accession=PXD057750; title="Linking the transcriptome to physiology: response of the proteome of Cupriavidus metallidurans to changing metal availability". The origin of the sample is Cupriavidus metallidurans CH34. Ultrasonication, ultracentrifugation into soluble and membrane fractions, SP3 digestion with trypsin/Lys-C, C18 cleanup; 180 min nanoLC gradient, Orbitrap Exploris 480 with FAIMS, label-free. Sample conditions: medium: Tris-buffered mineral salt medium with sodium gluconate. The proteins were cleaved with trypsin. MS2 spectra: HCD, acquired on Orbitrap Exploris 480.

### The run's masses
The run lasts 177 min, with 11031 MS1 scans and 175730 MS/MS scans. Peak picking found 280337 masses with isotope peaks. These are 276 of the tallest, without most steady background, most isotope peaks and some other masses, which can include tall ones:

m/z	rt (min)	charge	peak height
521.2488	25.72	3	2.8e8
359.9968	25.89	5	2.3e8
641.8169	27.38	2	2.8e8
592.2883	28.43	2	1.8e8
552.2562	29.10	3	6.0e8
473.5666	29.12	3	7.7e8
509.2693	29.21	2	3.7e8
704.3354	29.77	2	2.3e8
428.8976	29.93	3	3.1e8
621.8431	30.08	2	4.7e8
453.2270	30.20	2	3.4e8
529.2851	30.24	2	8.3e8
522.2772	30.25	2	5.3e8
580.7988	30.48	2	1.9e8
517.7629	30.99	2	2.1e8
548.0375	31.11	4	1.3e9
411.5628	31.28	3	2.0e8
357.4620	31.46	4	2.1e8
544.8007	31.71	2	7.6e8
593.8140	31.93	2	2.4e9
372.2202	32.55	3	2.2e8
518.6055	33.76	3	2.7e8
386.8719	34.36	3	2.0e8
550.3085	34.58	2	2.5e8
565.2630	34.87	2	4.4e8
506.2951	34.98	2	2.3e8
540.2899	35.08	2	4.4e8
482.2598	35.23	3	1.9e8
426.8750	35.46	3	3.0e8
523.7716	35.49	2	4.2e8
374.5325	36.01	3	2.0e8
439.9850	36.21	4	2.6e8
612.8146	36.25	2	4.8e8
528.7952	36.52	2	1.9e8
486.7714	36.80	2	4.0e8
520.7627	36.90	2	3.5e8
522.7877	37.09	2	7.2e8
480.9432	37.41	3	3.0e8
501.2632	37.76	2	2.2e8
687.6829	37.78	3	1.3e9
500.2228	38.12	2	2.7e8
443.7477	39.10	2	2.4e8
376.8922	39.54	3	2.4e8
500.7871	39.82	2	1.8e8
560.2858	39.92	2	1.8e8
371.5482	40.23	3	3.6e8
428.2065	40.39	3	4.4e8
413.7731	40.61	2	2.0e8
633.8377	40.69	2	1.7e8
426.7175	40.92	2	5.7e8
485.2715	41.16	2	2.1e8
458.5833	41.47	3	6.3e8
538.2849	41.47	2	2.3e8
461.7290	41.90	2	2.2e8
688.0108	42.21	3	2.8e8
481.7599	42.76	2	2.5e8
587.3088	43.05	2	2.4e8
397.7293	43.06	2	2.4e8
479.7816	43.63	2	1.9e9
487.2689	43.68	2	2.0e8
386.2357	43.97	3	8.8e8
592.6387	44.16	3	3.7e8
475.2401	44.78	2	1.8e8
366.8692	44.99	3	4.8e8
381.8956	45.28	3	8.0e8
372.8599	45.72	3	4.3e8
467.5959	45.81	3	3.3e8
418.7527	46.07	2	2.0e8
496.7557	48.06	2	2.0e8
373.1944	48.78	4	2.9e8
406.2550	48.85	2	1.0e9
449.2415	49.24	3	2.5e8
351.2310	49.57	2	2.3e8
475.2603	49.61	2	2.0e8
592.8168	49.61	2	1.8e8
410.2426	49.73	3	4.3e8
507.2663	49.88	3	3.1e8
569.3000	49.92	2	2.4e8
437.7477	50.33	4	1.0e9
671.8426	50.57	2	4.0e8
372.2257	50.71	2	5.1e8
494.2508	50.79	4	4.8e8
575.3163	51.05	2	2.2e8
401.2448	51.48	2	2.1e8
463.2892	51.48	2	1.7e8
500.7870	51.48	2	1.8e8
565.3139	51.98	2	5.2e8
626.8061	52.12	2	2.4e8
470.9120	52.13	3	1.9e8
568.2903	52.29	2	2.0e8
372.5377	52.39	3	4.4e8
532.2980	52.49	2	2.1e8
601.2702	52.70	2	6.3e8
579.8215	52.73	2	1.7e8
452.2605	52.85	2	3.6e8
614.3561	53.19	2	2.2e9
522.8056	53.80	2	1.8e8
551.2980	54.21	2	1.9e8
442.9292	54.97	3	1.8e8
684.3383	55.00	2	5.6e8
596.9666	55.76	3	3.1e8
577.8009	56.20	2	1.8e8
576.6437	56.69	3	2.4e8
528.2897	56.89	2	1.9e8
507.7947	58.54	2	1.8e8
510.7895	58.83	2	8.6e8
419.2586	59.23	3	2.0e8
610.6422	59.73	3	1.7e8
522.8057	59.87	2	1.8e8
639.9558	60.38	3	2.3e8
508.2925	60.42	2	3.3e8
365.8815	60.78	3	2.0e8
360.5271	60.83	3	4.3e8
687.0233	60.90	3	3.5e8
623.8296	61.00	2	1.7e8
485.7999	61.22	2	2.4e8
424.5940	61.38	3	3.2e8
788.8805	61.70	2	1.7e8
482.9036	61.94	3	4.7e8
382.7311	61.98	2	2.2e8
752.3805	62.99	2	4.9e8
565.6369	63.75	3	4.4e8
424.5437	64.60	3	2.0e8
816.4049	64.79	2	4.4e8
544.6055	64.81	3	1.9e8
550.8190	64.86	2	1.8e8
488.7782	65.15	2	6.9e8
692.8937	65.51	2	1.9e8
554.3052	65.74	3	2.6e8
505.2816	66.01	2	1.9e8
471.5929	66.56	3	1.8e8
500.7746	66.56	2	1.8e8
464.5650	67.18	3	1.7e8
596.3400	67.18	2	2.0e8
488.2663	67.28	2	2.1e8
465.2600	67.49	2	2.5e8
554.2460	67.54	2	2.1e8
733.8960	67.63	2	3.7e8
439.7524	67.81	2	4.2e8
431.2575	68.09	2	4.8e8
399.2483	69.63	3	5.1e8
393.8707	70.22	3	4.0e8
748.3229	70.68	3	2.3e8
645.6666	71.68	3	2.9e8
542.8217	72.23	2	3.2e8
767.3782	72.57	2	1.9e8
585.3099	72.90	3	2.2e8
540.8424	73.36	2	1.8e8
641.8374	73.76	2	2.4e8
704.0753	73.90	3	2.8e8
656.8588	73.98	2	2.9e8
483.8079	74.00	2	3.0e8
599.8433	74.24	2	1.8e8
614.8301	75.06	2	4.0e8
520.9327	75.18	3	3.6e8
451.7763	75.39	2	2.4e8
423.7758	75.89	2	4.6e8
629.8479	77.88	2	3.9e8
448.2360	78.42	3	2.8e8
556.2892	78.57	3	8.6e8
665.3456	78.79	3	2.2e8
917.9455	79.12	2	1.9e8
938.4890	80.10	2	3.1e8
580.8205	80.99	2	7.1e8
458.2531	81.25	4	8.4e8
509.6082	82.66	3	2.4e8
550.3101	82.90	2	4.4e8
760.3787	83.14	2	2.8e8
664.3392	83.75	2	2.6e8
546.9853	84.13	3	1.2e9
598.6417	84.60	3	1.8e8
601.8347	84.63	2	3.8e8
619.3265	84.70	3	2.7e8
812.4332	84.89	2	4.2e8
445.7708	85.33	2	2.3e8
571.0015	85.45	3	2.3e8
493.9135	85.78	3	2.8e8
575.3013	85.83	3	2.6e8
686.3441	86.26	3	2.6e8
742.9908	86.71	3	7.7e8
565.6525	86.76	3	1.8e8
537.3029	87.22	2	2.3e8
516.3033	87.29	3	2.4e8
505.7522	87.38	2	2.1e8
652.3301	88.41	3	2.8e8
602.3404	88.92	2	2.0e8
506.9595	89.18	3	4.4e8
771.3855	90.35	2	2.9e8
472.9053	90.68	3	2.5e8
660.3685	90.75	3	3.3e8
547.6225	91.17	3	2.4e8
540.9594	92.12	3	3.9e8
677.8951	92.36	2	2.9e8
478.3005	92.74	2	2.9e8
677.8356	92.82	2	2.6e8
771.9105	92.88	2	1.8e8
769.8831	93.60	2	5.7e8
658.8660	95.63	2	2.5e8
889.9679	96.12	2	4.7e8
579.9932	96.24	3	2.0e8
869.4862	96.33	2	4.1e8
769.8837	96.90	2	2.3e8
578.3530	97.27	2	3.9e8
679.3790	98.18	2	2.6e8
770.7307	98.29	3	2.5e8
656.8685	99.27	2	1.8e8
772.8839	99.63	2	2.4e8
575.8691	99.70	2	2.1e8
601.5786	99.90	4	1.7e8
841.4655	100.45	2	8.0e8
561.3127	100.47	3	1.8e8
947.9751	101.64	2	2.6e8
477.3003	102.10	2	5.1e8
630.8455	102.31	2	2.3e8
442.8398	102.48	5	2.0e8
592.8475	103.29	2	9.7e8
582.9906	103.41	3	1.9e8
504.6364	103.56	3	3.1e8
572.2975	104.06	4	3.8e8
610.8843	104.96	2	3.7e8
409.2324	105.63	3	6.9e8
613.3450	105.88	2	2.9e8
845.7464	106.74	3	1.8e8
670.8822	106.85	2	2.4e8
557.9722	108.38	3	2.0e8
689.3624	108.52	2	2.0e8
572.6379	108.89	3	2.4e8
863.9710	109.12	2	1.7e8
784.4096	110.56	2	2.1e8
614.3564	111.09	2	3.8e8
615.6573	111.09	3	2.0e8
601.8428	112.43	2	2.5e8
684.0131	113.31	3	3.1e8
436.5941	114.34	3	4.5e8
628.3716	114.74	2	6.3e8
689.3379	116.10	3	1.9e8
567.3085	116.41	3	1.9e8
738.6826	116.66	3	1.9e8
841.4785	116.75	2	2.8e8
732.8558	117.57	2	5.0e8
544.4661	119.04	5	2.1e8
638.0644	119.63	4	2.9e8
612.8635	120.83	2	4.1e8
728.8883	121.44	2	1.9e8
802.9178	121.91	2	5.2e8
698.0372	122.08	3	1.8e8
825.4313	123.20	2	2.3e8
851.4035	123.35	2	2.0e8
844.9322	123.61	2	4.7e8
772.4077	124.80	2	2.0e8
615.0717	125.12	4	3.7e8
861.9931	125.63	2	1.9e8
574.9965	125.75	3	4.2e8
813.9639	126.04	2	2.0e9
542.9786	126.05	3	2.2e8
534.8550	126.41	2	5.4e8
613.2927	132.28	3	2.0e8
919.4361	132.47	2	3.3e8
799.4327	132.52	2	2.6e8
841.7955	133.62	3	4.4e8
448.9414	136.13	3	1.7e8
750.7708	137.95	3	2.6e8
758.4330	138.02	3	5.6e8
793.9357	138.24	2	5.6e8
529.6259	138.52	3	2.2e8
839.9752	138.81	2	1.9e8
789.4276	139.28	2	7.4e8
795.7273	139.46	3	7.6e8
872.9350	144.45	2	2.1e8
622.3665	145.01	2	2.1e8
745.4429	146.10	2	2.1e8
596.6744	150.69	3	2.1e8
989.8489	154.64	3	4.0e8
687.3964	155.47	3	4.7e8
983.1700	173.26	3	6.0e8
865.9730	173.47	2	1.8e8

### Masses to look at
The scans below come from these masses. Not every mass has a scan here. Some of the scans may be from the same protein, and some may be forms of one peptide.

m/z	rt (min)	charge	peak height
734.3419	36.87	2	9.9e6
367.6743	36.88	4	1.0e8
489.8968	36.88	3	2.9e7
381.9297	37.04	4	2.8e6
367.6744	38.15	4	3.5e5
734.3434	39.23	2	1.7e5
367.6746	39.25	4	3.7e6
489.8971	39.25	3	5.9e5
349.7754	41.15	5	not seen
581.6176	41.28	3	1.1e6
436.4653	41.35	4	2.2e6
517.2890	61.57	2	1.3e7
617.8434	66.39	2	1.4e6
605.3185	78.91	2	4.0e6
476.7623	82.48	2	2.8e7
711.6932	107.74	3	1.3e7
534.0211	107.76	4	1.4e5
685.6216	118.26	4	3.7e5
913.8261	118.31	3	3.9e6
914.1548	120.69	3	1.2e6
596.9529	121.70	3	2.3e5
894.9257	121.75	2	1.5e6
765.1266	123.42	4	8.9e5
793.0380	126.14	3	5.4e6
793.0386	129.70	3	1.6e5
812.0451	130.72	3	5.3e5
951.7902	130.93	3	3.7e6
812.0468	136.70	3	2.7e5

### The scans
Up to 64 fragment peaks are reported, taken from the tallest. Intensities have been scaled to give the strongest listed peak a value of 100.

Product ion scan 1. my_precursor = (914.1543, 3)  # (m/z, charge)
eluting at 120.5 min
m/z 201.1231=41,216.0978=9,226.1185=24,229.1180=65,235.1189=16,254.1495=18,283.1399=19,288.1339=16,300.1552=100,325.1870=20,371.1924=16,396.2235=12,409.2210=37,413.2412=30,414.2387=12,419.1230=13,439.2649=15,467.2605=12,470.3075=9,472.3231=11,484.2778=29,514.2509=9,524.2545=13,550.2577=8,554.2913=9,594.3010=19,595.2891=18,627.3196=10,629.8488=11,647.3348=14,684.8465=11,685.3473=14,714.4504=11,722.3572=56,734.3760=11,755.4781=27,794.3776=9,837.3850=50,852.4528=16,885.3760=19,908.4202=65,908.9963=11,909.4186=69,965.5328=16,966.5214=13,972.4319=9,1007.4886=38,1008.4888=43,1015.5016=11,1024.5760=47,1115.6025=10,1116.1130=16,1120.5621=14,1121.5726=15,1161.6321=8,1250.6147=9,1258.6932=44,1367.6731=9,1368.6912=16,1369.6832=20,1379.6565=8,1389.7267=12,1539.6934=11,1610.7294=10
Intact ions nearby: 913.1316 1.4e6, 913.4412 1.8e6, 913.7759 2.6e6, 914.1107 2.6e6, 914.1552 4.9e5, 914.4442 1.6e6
Sequence: EVGPQGSGVIISQVMPHPGN[+0.9840]ATLPVVR (0.85)
Protein: ABC-type branched-chain amino acid transport system, periplasmic component (Rmet_3153, Q1LIK1)
Peak annotations:
470.3075  y4
755.4781  y7
1024.5760  y10
1161.6321  y11
1258.6932  y12
629.8488  y12^2
1389.7267  y13
852.4528  y16^2
908.9963  y17^2
965.5328  y18^2
1115.6025  y22^2
229.1180  b2
550.2577  b6-H2O
201.1231  a2
254.1495  int. VGP
283.1399  int. GPQ
1116.1130  y22^2 iso1

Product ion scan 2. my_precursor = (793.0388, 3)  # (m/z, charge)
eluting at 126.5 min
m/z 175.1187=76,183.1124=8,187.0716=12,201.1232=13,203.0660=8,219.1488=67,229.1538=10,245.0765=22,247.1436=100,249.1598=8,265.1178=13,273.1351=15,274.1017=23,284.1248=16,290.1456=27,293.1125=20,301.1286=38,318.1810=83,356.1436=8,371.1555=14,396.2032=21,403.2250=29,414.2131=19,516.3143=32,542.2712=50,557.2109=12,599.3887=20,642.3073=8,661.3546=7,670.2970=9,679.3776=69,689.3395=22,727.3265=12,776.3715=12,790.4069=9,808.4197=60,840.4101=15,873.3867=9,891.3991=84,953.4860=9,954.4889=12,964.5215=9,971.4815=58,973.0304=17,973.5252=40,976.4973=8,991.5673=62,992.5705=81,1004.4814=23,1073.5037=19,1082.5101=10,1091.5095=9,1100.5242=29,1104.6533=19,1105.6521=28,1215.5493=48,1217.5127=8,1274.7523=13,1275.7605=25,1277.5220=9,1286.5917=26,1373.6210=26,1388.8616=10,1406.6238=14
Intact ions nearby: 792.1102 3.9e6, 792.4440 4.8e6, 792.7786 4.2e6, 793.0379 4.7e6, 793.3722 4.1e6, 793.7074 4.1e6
Sequence: HYLQFSDLSADEYEYLLDR (0.99)
Protein: Ornithine carbamoyltransferase (argF, Q1LJA1)
Peak annotations:
175.1187  y1
290.1456  y2
403.2250  y3
516.3143  y4
679.3776  y5
808.4197  y6
971.4815  y7
1100.5242  y8
1215.5493  y9
1286.5917  y10
1373.6210  y11
301.1286  b2
414.2131  b3
542.2712  b4
689.3395  b5
776.3715  b6
891.3991  b7
1004.4814  b8
1091.5095  b9
1406.6238  b12
790.4069  y6-H2O
1082.5101  y8-H2O
396.2032  b3-H2O
873.3867  b7-H2O
1073.5037  b9-H2O
273.1351  a2
183.1124  int. LS-H2O
187.0716  int. AD
201.1232  int. LS
203.0660  int. SD
245.0765  int. DE
265.1178  int. EY-CO
274.1017  int. SAD
293.1125  int. EY
Another precursor seems to contribute: FVALPGESGELGILPGHTPLITR (3+, m/z 792.11): b2 247.1436, b3 318.1810, y5 599.3887, y9 991.5673, y10 1104.6533, y12 1274.7523

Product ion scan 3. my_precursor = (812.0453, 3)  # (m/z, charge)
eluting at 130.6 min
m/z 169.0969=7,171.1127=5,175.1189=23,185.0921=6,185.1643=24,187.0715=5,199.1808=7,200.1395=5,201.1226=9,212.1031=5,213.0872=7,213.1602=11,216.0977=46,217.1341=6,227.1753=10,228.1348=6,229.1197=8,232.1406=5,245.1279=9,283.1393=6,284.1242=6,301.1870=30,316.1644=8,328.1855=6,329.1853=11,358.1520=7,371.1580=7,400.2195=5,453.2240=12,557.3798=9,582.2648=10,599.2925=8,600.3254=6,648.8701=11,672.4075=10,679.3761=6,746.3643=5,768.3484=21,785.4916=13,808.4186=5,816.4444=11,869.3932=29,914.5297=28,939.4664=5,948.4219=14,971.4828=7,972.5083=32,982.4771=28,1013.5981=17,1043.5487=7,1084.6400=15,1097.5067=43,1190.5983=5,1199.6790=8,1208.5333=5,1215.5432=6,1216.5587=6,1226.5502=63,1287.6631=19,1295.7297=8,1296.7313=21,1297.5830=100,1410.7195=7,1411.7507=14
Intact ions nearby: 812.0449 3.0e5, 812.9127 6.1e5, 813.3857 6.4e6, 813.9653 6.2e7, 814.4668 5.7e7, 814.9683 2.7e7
Sequence: [+57.0215]-HYLQFSDLSADEYEYLLDR (0.25); else H[+57.0215]YLQFSDLSADEYEYLLDR (0.10)
These differ only in where the modification sits.
Protein: Ornithine carbamoyltransferase (argF, Q1LJA1), if the peptide is right
Peak annotations (first sequence):
175.1189  y1
679.3761  y5
808.4186  y6
971.4828  y7
1215.5432  y9
358.1520  b2
599.2925  b4
746.3643  b5
948.4219  b7
453.2240  b3-H2O
582.2648  b4-NH3

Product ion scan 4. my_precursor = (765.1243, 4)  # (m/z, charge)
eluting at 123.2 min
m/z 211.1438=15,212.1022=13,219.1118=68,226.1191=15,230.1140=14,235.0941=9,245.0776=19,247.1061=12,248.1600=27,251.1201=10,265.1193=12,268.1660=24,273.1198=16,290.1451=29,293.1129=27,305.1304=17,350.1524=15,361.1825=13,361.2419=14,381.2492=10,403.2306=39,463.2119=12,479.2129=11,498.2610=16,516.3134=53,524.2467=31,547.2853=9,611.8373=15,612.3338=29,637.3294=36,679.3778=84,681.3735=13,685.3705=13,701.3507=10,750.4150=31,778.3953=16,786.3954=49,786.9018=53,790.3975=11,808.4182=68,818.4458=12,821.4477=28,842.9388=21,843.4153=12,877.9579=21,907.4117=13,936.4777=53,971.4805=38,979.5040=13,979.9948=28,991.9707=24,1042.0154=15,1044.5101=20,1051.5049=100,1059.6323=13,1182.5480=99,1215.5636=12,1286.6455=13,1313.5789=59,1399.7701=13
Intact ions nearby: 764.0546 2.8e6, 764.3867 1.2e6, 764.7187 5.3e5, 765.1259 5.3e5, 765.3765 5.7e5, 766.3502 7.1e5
Sequence: SPTPIK[+57.0215]HYLQFSDLSADEYEYLLDR (0.50); else SPTPIKH[+57.0215]YLQFSDLSADEYEYLLDR (0.15); else [+57.0215]-SPTPIKHYLQFSDLSADEYEYLLDR (0.05)
These differ only in where the modification sits.
Protein: Ornithine carbamoyltransferase (argF, Q1LJA1), if the peptide is right
Peak annotations (first sequence):
290.1451  y2
403.2306  y3
516.3134  y4
679.3778  y5
808.4182  y6
971.4805  y7
1215.5636  y9
818.4458  b7
611.8373  b10^2
685.3705  b11^2
786.3954  b13^2
842.9388  b14^2
979.5040  b17^2
273.1198  y2-NH3
790.3975  y6-H2O
877.9579  b15-NH3^2
786.9018  b13^2 iso1

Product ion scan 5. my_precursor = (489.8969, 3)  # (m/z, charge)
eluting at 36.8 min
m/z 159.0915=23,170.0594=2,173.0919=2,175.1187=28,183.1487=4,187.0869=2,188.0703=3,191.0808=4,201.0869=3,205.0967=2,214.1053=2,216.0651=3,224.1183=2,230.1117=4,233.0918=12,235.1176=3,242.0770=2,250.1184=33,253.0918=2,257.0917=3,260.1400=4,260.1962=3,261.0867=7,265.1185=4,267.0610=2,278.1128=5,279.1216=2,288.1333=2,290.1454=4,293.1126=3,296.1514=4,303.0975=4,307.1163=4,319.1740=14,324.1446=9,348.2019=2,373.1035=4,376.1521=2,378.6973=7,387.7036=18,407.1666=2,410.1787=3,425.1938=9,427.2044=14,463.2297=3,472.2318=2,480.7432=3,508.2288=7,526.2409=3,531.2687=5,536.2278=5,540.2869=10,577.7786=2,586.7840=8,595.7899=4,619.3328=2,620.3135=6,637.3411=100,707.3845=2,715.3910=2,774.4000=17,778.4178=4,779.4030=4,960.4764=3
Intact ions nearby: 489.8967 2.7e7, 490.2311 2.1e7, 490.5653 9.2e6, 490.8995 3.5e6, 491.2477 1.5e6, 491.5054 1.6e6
Sequence: NYETWHPLHDR (0.99)
Protein: Ornithine carbamoyltransferase (argF, Q1LJA1)
Peak annotations:
175.1187  y1
290.1454  y2
427.2044  y3
214.1053  y3^2
540.2869  y4
637.3411  y5
319.1740  y5^2
774.4000  y6
387.7036  y6^2
960.4764  y7
480.7432  y7^2
531.2687  y8^2
595.7899  y9^2
278.1128  b2
410.1787  y3-NH3
619.3328  y5-H2O
620.3135  y5-NH3
378.6973  y6-H2O^2
472.2318  y7-NH3^2
586.7840  y9-H2O^2
261.0867  b2-NH3
407.1666  b6-H2O^2
250.1184  a2
235.1176  int. HP
253.0918  int. HD
260.1400  int. TW-CO
265.1185  int. YE-CO
288.1333  int. TW
293.1126  int. YE
296.1514  int. WH-CO
324.1446  int. WH
348.2019  int. HPL
425.1938  int. TWH
463.2297  int. PLHD
159.0915  W immonium

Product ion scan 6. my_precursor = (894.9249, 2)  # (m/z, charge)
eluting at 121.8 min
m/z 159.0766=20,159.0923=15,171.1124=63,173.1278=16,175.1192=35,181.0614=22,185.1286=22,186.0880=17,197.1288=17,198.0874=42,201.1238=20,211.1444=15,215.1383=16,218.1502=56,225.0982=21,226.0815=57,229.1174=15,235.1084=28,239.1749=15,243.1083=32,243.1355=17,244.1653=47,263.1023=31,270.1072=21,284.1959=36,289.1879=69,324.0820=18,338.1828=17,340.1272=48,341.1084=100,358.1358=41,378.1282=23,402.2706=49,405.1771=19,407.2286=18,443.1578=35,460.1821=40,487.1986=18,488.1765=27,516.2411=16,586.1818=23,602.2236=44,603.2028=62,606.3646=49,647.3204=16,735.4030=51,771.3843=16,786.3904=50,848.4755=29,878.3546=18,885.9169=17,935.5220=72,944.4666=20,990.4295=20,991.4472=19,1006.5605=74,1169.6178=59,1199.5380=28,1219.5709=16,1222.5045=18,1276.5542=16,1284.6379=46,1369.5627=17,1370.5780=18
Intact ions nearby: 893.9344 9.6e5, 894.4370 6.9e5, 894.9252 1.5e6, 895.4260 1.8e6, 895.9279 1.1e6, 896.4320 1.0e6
Sequence: QNDFDYASIEGFIAAK (0.99)
Protein: ABC-type branched-chain amino acid transport system, periplasmic component (Rmet_3153, Q1LIK1)
Peak annotations:
218.1502  y2
289.1879  y3
402.2706  y4
606.3646  y6
735.4030  y7
848.4755  y8
935.5220  y9
1006.5605  y10
1169.6178  y11
1284.6379  y12
243.1083  b2
358.1358  b3
201.1238  y2-NH3
225.0982  b2-H2O
226.0815  b2-NH3
340.1272  b3-H2O
341.1084  b3-NH3
487.1986  b4-H2O
488.1765  b4-NH3
602.2236  b5-H2O
603.2028  b5-NH3
1222.5045  b11-H2O
1369.5627  b12-H2O
885.9169  prec-H2O^2
159.0766  int. AS
185.1286  int. IA
215.1383  int. IE-CO
235.1084  int. YA
243.1355  int. IE
263.1023  int. DF
378.1282  int. DFD
1370.5780  b12-H2O iso1

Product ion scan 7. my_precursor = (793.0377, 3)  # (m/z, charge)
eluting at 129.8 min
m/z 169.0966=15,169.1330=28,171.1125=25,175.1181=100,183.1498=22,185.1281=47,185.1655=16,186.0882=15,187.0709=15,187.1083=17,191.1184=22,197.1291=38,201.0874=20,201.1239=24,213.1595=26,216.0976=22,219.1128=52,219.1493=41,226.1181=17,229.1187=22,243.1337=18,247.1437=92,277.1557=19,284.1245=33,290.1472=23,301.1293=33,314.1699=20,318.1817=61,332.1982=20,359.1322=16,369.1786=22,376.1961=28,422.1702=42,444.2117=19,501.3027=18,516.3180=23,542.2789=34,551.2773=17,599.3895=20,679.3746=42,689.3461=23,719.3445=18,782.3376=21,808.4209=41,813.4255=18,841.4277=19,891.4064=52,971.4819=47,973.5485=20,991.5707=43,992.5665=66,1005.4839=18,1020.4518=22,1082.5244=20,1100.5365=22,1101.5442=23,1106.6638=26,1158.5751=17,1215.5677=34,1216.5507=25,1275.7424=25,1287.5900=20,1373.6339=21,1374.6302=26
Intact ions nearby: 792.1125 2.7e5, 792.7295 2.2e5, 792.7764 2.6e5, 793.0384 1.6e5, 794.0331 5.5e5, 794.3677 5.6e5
Same precursor as scan 2, but 3 min later. Shared peaks include scan 2's y2, y4, y5, y6, y7, y8, y9 and y11.
Sequence: HYLQFSDLSADEYEYLLDR (0.99)
Protein: Ornithine carbamoyltransferase (argF, Q1LJA1)
Peak annotations:
175.1181  y1
290.1472  y2
516.3180  y4
679.3746  y5
808.4209  y6
971.4819  y7
1100.5365  y8
1215.5677  y9
1373.6339  y11
301.1293  b2
542.2789  b4
689.3461  b5
891.4064  b7
1082.5244  y8-H2O
1101.5442  y8 iso1
1374.6302  y11 iso1

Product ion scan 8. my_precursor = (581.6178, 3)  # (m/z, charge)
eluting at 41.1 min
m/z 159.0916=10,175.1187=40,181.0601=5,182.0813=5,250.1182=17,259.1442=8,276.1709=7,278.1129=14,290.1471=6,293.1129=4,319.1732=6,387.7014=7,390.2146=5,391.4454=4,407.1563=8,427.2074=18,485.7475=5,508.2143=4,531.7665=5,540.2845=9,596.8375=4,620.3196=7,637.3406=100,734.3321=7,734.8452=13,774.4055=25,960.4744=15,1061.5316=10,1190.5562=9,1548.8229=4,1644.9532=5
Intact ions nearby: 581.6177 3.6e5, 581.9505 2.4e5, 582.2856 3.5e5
Against scan 5, this peptide measures about 275.16 Da heavier. Shared peaks include scan 5's y2, y3, y4, y5, y5^2, y6, y6^2 and y7.
Sequence: FKNYETWHPLHDR (0.99)
Protein: Ornithine carbamoyltransferase (argF, Q1LJA1)
Peak annotations:
175.1187  y1
290.1471  y2
427.2074  y3
540.2845  y4
637.3406  y5
319.1732  y5^2
774.4055  y6
387.7014  y6^2
960.4744  y7
1061.5316  y8
1190.5562  y9
734.3321  y11^2
276.1709  b2
390.2146  b3
620.3196  y5-NH3
259.1442  b2-NH3
250.1182  int. NY-CO
278.1129  int. NY
293.1129  int. YE
407.1563  int. NYE
159.0916  W immonium

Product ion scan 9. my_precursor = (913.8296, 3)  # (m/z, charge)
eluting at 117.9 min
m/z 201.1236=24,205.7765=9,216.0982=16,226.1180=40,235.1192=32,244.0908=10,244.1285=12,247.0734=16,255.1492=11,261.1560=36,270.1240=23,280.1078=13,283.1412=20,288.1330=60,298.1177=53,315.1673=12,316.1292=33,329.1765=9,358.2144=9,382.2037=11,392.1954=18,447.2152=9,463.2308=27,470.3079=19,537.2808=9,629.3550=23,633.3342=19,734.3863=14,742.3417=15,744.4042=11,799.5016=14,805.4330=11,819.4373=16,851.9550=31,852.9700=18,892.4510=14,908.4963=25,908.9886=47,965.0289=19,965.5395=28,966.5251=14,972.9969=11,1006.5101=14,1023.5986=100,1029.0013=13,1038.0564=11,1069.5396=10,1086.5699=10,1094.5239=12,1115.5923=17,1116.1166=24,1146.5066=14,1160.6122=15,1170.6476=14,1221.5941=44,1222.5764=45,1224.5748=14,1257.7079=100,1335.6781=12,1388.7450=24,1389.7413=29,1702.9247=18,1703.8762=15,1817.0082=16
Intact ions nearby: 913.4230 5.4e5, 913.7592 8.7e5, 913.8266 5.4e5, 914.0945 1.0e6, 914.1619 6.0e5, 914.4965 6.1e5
Against scan 1, the neutral mass is about 0.97 Da lighter. Recurring here: that scan's y4. Shifted by that mass, divided by the ion's charge: scan 1's y10 to 1023.5986, y12 to 1257.7079, y12^2 to 629.3550, y13 to 1388.7450, y16^2 to 851.9550.
Sequence: EVGPQGSGVIISQVMPHPGNATLPVVR (0.90)
Protein: ABC-type branched-chain amino acid transport system, periplasmic component (Rmet_3153, Q1LIK1)
Peak annotations:
470.3079  y4
1023.5986  y10
1257.7079  y12
629.3550  y12^2
1388.7450  y13
744.4042  y14^2
1702.9247  y16
851.9550  y16^2
908.4963  y17^2
965.0289  y18^2
201.1236  a2
226.1180  int. SGV-H2O
244.1285  int. SGV
283.1412  int. GPQ
315.1673  int. SQV
1389.7413  y13 iso1

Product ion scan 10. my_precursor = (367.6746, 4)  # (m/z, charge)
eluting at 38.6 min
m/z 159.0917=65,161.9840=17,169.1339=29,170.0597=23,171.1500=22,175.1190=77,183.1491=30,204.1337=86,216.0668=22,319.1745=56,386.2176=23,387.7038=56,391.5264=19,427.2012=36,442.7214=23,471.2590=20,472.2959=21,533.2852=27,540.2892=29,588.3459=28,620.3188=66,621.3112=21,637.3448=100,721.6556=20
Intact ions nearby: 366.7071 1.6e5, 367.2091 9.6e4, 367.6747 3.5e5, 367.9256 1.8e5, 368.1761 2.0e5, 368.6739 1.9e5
Same neutral mass as scan 5, at another charge, but 2 min later. The peaks in common include scan 5's y1, y3, y4, y5, y5^2 and y6^2.
Sequence: NYETWHPLHDR (0.99)
Protein: Ornithine carbamoyltransferase (argF, Q1LJA1)
Peak annotations:
175.1190  y1
427.2012  y3
540.2892  y4
637.3448  y5
319.1745  y5^2
387.7038  y6^2
620.3188  y5-NH3
159.0917  W immonium

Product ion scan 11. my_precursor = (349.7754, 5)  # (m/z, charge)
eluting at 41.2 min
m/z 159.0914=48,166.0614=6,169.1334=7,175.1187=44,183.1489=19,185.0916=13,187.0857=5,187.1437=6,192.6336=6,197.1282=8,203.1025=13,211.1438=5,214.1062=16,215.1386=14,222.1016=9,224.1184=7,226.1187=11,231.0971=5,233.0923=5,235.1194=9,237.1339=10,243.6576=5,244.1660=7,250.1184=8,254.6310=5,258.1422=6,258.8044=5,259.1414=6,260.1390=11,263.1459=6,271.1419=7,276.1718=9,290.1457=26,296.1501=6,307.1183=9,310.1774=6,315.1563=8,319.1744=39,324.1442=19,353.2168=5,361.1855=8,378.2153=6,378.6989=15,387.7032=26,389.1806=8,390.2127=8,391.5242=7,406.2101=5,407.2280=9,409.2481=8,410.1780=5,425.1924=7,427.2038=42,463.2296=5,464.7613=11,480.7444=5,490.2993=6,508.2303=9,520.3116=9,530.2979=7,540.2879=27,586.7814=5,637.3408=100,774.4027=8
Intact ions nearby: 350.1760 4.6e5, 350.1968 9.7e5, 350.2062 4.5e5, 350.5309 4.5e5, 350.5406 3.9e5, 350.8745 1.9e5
Sequence: FKNYETWHPLHDR selected as M+2 (0.99)
Protein: Ornithine carbamoyltransferase (argF, Q1LJA1)
Peak annotations:
175.1187  y1
290.1457  y2
427.2038  y3
214.1062  y3^2
540.2879  y4
637.3408  y5
319.1744  y5^2
774.4027  y6
387.7032  y6^2
258.8044  y6^3
480.7444  y7^2
276.1718  b2
390.2127  b3
410.1780  y3-NH3
378.6989  y6-H2O^2
586.7814  y9-H2O^2
259.1414  b2-NH3
183.1489  int. PL-CO
203.1025  int. ET-CO
211.1438  int. PL
231.0971  int. ET
235.1194  int. HP
296.1501  int. WH-CO
324.1442  int. WH
406.2101  int. KNY
425.1924  int. TWH
463.2296  int. PLHD
159.0914  W immonium

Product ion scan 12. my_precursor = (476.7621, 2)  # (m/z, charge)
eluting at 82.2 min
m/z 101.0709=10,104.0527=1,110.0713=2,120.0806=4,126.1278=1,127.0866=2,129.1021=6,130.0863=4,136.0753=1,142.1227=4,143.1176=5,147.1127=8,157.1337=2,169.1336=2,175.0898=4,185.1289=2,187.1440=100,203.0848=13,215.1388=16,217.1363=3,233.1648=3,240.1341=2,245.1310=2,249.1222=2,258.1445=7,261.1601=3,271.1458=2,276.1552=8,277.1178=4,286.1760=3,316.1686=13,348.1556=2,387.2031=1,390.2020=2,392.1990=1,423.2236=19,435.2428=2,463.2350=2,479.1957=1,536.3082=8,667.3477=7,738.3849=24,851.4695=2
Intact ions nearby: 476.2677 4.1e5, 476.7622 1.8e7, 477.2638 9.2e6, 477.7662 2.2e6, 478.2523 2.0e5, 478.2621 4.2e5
Sequence: TLAMIFEK (0.99)
Protein: Ornithine carbamoyltransferase (argF, Q1LJA1)
Peak annotations:
147.1127  y1
276.1552  y2
423.2236  y3
536.3082  y4
667.3477  y5
738.3849  y6
851.4695  y7
215.1388  b2
286.1760  b3
129.1021  y1-H2O
130.0863  y1-NH3
258.1445  y2-H2O
187.1440  a2
157.1337  int. LA-CO
175.0898  int. AM-CO
185.1289  int. LA
203.0848  int. AM
217.1363  int. MI-CO
233.1648  int. IF-CO
245.1310  int. MI
249.1222  int. FE-CO
261.1601  int. IF
277.1178  int. FE
316.1686  int. LAM
390.2020  int. IFE
392.1990  int. MIF
463.2350  int. AMIF
104.0527  M immonium
120.0806  F immonium

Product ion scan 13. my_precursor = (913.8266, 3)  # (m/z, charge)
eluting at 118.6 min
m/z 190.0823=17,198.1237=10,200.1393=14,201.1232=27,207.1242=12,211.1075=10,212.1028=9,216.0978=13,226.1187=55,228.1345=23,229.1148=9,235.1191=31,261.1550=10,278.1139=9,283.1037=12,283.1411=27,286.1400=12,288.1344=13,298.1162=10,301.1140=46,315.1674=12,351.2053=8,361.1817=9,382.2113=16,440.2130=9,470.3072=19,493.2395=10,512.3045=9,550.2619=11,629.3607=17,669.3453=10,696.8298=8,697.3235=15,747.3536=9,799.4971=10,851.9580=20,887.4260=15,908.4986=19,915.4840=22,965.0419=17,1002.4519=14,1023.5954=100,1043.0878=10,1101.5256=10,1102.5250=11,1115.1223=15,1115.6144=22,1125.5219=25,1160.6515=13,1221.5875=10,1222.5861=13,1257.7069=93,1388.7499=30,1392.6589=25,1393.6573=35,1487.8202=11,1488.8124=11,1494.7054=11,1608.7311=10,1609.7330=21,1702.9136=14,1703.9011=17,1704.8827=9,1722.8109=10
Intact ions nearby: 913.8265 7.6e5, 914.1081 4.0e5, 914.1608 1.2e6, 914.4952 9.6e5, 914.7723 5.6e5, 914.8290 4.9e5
Same precursor as scan 9. The peaks in common include scan 9's y10, y12, y12^2, y13, y16, y16^2, y17^2 and y18^2.
Sequence: EVGPQGSGVIISQVMPHPGNATLPVVR (0.99)
Protein: ABC-type branched-chain amino acid transport system, periplasmic component (Rmet_3153, Q1LIK1)
Peak annotations:
470.3072  y4
1023.5954  y10
512.3045  y10^2
1160.6515  y11
1257.7069  y12
629.3607  y12^2
1388.7499  y13
1487.8202  y14
1702.9136  y16
851.9580  y16^2
908.4986  y17^2
965.0419  y18^2
1043.0878  y20^2
1115.1223  y22^2
286.1400  b3
211.1075  b2-H2O
493.2395  b5-H2O
550.2619  b6-H2O
201.1232  a2
283.1411  int. GPQ
315.1674  int. SQV
382.2113  int. VGPQ
1115.6144  y22^2 iso1
1488.8124  y14 iso1
Another precursor seems to contribute: DGQVYNLNLIDTPGHVDFSYEVSR (3+, m/z 913.44): b3 301.1140, y7 887.4260, y8 1002.4519, y9 1101.5256, y12 1392.6589, y14 1608.7311

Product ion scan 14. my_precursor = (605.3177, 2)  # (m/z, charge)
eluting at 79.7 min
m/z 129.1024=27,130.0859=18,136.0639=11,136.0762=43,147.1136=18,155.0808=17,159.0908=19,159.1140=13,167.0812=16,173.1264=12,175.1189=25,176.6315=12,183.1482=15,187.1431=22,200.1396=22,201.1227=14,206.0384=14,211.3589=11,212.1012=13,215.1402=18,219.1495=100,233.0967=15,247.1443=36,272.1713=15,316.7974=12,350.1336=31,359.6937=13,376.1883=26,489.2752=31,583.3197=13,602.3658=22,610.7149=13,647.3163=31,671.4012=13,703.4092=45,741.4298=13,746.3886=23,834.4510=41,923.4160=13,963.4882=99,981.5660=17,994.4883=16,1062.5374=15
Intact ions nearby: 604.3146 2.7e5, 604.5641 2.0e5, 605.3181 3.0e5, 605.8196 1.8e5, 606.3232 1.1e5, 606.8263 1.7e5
Sequence: FVEMTIINSR (0.99)
Protein: ABC-type branched-chain amino acid transport system, periplasmic component (Rmet_3153, Q1LIK1)
Peak annotations:
175.1189  y1
489.2752  y4
602.3658  y5
703.4092  y6
963.4882  y8
247.1443  b2
376.1883  b3
834.4510  b7
219.1495  a2
187.1431  int. TI-CO
215.1402  int. TI
233.0967  int. MT

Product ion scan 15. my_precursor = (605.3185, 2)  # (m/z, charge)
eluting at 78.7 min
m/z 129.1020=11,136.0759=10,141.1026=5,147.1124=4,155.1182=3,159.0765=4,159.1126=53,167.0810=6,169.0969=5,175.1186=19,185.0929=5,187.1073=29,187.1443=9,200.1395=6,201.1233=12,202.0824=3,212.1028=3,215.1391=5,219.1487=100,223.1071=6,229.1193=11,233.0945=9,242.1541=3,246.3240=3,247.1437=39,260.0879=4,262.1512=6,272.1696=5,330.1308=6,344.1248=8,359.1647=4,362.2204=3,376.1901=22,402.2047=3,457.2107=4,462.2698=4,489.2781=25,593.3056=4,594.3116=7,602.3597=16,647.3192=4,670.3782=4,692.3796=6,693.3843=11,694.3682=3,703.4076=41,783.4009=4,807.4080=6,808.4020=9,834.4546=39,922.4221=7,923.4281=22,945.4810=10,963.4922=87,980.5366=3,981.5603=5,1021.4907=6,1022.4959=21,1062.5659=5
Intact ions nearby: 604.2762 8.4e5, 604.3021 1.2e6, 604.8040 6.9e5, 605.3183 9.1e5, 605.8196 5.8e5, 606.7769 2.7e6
Same precursor as scan 14. The peaks in common include scan 14's b2, b3, b7, y1, y4, y5, y6 and y8.
Sequence: FVEMTIINSR (0.99)
Protein: ABC-type branched-chain amino acid transport system, periplasmic component (Rmet_3153, Q1LIK1)
Peak annotations:
175.1186  y1
262.1512  y2
489.2781  y4
602.3597  y5
703.4076  y6
963.4922  y8
1062.5659  y9
247.1437  b2
376.1901  b3
834.4546  b7
359.1647  y3-NH3
945.4810  y8-H2O
219.1487  a2
187.1443  int. TI-CO
201.1233  int. VE-CO
202.0824  int. NS
215.1391  int. TI
229.1193  int. VE
233.0945  int. MT

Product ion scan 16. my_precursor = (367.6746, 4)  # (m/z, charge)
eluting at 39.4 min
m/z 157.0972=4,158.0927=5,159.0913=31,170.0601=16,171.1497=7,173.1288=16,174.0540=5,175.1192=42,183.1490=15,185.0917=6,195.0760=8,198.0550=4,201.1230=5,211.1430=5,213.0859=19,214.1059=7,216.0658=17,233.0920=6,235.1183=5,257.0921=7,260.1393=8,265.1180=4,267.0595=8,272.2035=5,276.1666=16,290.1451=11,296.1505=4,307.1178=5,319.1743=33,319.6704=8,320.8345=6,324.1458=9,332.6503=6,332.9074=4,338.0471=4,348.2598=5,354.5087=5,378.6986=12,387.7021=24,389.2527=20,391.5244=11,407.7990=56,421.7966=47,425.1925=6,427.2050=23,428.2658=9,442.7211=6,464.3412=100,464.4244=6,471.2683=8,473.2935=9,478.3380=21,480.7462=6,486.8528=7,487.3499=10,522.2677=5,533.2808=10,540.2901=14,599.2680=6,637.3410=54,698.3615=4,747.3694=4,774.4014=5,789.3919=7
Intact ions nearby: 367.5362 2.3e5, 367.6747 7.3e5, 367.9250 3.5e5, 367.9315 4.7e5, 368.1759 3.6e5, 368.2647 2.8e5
The same precursor as scan 10. Recurring here: that scan's y1, y3, y4, y5, y5^2 and y6^2.
Sequence: NYETWHPLHDR (0.99)
Protein: Ornithine carbamoyltransferase (argF, Q1LJA1)
Peak annotations:
175.1192  y1
290.1451  y2
427.2050  y3
214.1059  y3^2
540.2901  y4
637.3410  y5
319.1743  y5^2
774.4014  y6
387.7021  y6^2
480.7462  y7^2
320.8345  y7^3
354.5087  y8^3
158.0927  y1-NH3
378.6986  y6-H2O^2
522.2677  y8-H2O^2
425.1925  int. TWH
159.0913  W immonium

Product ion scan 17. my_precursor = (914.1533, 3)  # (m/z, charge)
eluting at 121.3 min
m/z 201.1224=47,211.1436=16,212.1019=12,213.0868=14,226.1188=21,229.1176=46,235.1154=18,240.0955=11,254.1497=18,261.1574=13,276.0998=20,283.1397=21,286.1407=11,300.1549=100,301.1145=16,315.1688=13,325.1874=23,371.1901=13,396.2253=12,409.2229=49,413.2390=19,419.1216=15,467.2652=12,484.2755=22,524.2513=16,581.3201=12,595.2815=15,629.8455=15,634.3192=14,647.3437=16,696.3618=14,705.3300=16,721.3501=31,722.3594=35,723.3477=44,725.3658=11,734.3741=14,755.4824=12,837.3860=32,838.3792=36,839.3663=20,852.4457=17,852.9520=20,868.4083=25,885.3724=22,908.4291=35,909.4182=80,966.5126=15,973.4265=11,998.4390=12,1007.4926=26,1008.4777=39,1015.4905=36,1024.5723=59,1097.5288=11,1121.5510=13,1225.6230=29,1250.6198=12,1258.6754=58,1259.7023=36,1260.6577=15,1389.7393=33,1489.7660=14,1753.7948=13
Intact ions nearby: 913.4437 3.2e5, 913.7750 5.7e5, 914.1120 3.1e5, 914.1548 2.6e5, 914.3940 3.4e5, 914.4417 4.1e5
Same precursor as scan 1. Recurring here: that scan's b2, y7, y10, y12, y12^2, y13 and y16^2.
Sequence: EVGPQGSGVIISQVMPHPGN[+0.9840]ATLPVVR (0.85)
Protein: ABC-type branched-chain amino acid transport system, periplasmic component (Rmet_3153, Q1LIK1)
Peak annotations:
755.4824  y7
1024.5723  y10
581.3201  y11^2
1258.6754  y12
629.8455  y12^2
1389.7393  y13
852.4457  y16^2
229.1176  b2
286.1407  b3
1225.6230  b25-NH3^2
201.1224  a2
254.1497  int. VGP
283.1397  int. GPQ
852.9520  y16^2 iso1

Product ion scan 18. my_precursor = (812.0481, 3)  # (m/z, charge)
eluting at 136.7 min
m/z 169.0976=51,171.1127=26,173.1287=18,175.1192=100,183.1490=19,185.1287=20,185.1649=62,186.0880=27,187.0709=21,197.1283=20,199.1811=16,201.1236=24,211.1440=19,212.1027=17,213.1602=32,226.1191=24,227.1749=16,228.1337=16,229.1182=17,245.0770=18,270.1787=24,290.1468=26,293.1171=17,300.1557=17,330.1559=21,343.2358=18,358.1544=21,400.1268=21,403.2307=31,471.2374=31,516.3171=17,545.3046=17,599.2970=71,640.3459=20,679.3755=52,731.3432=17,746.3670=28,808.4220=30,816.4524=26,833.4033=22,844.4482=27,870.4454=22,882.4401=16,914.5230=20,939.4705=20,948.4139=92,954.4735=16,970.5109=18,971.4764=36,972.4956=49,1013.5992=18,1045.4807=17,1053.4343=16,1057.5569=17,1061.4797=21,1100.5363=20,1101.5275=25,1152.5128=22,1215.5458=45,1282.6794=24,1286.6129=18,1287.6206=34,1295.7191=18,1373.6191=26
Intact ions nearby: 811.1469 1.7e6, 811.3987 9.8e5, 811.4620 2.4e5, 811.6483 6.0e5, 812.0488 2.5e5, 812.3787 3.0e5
Sequence: [+57.0215]-HYLQFSDLSADEYEYLLDR (0.45); else H[+57.0215]YLQFSDLSADEYEYLLDR (0.25)
These differ only in where the modification sits.
Protein: Ornithine carbamoyltransferase (argF, Q1LJA1), if the peptide is right
Peak annotations (first sequence):
175.1192  y1
290.1468  y2
403.2307  y3
516.3171  y4
679.3755  y5
808.4220  y6
971.4764  y7
1100.5363  y8
1215.5458  y9
1286.6129  y10
1373.6191  y11
358.1544  b2
471.2374  b3
599.2970  b4
300.1557  b4^2
746.3670  b5
833.4033  b6
948.4139  b7
954.4735  y7-NH3
330.1559  a2
173.1287  int. LS-CO
187.0709  int. AD
199.1811  int. LL-CO
201.1236  int. LS
227.1749  int. LL
229.1182  int. DL
245.0770  int. DE

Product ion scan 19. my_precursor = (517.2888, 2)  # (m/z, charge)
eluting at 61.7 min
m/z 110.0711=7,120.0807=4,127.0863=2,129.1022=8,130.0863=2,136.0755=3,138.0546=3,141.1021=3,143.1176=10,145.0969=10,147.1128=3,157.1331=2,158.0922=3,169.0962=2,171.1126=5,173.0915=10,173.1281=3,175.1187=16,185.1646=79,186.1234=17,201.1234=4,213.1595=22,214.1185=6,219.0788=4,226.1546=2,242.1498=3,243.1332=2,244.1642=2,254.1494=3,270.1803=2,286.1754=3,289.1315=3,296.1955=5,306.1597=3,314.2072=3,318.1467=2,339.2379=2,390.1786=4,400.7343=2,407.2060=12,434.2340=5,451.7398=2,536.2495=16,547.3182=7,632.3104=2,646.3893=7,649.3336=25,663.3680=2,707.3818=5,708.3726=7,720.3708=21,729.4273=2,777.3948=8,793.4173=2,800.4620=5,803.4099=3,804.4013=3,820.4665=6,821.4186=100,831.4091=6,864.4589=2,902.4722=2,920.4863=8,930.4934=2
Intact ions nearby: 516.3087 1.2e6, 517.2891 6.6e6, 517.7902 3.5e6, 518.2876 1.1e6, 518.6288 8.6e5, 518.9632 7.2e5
Sequence: LVTALETMR (0.99)
Protein: ABC-type branched-chain amino acid transport system, periplasmic component (Rmet_3153, Q1LIK1)
Peak annotations:
175.1187  y1
306.1597  y2
407.2060  y3
536.2495  y4
649.3336  y5
720.3708  y6
821.4186  y7
920.4863  y8
213.1595  b2
314.2072  b3
158.0922  y1-NH3
289.1315  y2-NH3
390.1786  y3-NH3
632.3104  y5-NH3
803.4099  y7-H2O
902.4722  y8-H2O
451.7398  y8-H2O^2
296.1955  b3-H2O
185.1646  a2
145.0969  int. TA-CO
173.0915  int. TA
173.1281  int. VT-CO
201.1234  int. VT
243.1332  int. LE
286.1754  int. TAL

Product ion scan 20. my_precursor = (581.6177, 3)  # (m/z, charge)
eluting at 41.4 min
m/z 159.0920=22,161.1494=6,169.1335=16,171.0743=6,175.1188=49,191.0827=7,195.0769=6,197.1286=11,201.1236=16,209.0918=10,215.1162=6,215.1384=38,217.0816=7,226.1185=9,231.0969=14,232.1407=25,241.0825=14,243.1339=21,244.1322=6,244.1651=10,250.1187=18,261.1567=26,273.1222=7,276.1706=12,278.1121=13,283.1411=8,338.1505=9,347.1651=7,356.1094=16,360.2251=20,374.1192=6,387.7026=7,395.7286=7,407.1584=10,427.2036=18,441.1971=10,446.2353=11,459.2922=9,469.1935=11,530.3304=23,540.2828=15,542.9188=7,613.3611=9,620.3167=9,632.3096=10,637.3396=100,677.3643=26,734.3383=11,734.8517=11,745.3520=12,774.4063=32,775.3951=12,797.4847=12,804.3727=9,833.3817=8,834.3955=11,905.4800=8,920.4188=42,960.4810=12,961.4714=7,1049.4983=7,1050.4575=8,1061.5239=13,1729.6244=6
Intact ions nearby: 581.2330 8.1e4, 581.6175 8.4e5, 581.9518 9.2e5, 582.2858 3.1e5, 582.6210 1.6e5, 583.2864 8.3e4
Same precursor as scan 8 and at about the same time. Shared peaks include scan 8's y3, y4, y5, y6, y6^2, y7, y8 and y11^2.
Sequence: FKNYETWHPLHDR (0.99)
Protein: Ornithine carbamoyltransferase (argF, Q1LJA1)
Peak annotations:
175.1188  y1
427.2036  y3
540.2828  y4
637.3396  y5
774.4063  y6
387.7026  y6^2
960.4810  y7
1061.5239  y8
734.3383  y11^2
276.1706  b2
273.1222  y2-NH3
620.3167  y5-NH3
159.0920  W immonium
Another precursor seems to contribute: LESSNWVDGR (2+, m/z 581.78): y2 232.1407, b2 243.1339, y3 347.1651, y4 446.2353, y5 632.3096, y7 833.3817, y8 920.4188

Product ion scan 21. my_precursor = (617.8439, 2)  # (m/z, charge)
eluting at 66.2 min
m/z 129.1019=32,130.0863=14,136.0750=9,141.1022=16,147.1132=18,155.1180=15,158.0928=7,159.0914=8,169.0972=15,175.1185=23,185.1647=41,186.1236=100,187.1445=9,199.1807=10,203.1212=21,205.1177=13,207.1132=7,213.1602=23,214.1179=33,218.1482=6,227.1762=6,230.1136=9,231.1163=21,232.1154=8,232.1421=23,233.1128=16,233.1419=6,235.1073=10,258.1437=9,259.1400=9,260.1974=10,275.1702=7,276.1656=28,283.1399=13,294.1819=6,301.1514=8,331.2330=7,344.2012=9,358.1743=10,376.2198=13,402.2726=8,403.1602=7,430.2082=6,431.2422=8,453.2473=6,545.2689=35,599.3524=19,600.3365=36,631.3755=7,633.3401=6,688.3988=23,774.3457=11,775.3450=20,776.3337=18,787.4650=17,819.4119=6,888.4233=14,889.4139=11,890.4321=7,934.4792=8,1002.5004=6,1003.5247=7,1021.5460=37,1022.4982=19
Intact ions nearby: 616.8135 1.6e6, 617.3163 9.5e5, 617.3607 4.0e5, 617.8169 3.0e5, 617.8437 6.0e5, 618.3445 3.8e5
Sequence: NVSFVGTQALAK (0.99)
Protein: ABC-type branched-chain amino acid transport system, periplasmic component (Rmet_3153, Q1LIK1)
Peak annotations:
147.1132  y1
218.1482  y2
331.2330  y3
402.2726  y4
631.3755  y6
688.3988  y7
787.4650  y8
214.1179  b2
301.1514  b3
129.1019  y1-H2O
130.0863  y1-NH3
283.1399  b3-H2O
430.2082  b4-H2O
186.1236  a2
258.1437  int. VGT
358.1743  int. GTQA

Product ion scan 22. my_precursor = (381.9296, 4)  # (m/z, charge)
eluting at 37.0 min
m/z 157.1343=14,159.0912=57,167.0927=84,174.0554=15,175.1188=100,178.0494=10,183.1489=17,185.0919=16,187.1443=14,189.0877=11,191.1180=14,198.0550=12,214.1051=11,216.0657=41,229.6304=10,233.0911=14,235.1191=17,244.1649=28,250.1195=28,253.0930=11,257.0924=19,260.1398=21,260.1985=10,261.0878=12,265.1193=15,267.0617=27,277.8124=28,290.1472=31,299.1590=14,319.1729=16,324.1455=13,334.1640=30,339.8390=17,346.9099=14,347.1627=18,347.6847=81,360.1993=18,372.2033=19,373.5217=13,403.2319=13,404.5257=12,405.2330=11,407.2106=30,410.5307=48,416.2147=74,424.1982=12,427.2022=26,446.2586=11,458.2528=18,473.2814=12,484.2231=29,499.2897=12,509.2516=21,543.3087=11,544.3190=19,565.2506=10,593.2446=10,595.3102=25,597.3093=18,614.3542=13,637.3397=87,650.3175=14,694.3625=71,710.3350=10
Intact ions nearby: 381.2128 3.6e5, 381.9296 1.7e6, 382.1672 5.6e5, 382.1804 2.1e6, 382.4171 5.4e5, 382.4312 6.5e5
Against scan 10, this peptide measures about 57.02 Da heavier. Shared peaks include scan 10's y1. Shifted by that mass, divided by the ion's charge: that scan's y3 to 484.2231, y4 to 597.3093, y5 to 694.3625, y5^2 to 347.6847, y6^2 to 416.2147.
Sequence: NYETWHPLH[+57.0215]DR (0.60)
Protein: Ornithine carbamoyltransferase (argF, Q1LJA1), if the peptide is right
Peak annotations:
175.1188  y1
290.1472  y2
484.2231  y3
597.3093  y4
299.1590  y4^2
694.3625  y5
347.6847  y5^2
416.2147  y6^2
277.8124  y6^3
509.2516  y7^2
339.8390  y7^3
373.5217  y8^3
407.2106  y6-H2O^2
261.0878  b2-NH3
250.1195  a2
159.0912  W immonium

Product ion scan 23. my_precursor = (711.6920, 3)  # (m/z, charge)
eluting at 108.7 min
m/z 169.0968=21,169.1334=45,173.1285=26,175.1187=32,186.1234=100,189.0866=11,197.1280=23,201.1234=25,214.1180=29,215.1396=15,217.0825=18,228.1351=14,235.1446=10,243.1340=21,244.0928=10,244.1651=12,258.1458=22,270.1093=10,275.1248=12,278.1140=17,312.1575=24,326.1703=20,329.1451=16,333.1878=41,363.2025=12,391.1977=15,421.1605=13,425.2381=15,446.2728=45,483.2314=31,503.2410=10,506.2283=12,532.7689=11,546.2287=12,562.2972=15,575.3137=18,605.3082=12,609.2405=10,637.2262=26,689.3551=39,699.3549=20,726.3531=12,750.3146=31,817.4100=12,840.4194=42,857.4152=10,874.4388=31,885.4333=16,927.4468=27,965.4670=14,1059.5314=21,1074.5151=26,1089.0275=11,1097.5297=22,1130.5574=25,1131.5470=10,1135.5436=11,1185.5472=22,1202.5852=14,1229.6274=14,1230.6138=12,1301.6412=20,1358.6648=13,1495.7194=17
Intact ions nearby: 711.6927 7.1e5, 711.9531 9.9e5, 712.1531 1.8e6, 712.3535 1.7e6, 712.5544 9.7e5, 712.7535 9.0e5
Sequence: NVDLGGYIVQFSPESHVGSK (0.90)
Protein: ABC-type branched-chain amino acid transport system, periplasmic component (Rmet_3153, Q1LIK1)
Peak annotations:
840.4194  y8
927.4468  y9
1074.5151  y10
1202.5852  y11
1301.6412  y12
214.1180  b2
329.1451  b3
1059.5314  b10
1185.5472  y11-NH3
699.3549  y13-NH3^2
186.1234  a2
228.1351  int. LGG
278.1140  int. GGY
391.1977  int. LGGY
Another precursor seems to contribute: SEM[+15.9949]C[+57.0215]LILESLGIPVEVHHHEVAGQGQNEIGTR (5+, m/z 711.95): y1 175.1187, b2 217.0825, y3 333.1878, y4 446.2728, y5 575.3137, b5 637.2262, y6 689.3551, b6 750.3146, y7 817.4100, y8 874.4388, y11 1130.5574, y13 1358.6648, y14 1495.7194

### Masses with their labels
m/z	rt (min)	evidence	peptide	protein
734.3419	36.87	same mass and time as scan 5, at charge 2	NYETWHPLHDR	argF
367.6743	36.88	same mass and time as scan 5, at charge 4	NYETWHPLHDR	argF
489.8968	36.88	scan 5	NYETWHPLHDR	argF
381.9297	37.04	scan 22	NYETWHPLH[+57.0215]DR (uncertain)	argF, if the peptide is right
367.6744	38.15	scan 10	NYETWHPLHDR	argF
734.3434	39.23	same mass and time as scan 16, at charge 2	NYETWHPLHDR	argF
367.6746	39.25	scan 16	NYETWHPLHDR	argF
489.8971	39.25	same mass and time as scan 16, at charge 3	NYETWHPLHDR	argF
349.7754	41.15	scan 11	FKNYETWHPLHDR selected as M+2	argF
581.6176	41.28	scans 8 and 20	FKNYETWHPLHDR	argF
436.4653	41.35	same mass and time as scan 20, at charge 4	FKNYETWHPLHDR	argF
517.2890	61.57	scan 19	LVTALETMR	ABC-type branched-chain amino acid transport system, periplasmic component (Q1LIK1)
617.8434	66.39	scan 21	NVSFVGTQALAK	ABC-type branched-chain amino acid transport system, periplasmic component (Q1LIK1)
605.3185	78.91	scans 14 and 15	FVEMTIINSR	ABC-type branched-chain amino acid transport system, periplasmic component (Q1LIK1)
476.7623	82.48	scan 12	TLAMIFEK	argF
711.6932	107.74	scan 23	NVDLGGYIVQFSPESHVGSK	ABC-type branched-chain amino acid transport system, periplasmic component (Q1LIK1)
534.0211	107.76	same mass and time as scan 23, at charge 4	NVDLGGYIVQFSPESHVGSK	ABC-type branched-chain amino acid transport system, periplasmic component (Q1LIK1)
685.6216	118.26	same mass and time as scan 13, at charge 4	EVGPQGSGVIISQVMPHPGNATLPVVR	ABC-type branched-chain amino acid transport system, periplasmic component (Q1LIK1)
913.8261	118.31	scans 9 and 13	EVGPQGSGVIISQVMPHPGNATLPVVR	ABC-type branched-chain amino acid transport system, periplasmic component (Q1LIK1)
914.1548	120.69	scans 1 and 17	EVGPQGSGVIISQVMPHPGN[+0.9840]ATLPVVR	ABC-type branched-chain amino acid transport system, periplasmic component (Q1LIK1)
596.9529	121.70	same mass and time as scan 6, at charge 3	QNDFDYASIEGFIAAK	ABC-type branched-chain amino acid transport system, periplasmic component (Q1LIK1)
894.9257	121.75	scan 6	QNDFDYASIEGFIAAK	ABC-type branched-chain amino acid transport system, periplasmic component (Q1LIK1)
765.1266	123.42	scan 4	SPTPIK[+57.0215]HYLQFSDLSADEYEYLLDR (only a guess)	argF, if the peptide is right
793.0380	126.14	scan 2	HYLQFSDLSADEYEYLLDR	argF
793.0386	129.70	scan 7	HYLQFSDLSADEYEYLLDR	argF
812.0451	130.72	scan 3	[+57.0215]-HYLQFSDLSADEYEYLLDR (only a guess)	argF, if the peptide is right
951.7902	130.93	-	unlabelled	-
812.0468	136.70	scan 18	[+57.0215]-HYLQFSDLSADEYEYLLDR (only a guess)	argF, if the peptide is right

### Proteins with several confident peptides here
- Scans 1, 6, 9, 13, 14, 15, 17, 19, 21 and 23: 6 peptides of ABC-type branched-chain amino acid transport system, periplasmic component (Rmet_3153, Q1LIK1). These scans cover residues 272-310, 322-337 and 355-393 of its 398 residues.
- Scans 2, 5, 7, 8, 10, 11, 12, 16 and 20: 4 peptides of Ornithine carbamoyltransferase (argF, Q1LJA1). These scans cover residues 8-26 and 34-54 of its 307 residues. Scans 3, 4, 18 and 22 may belong here too.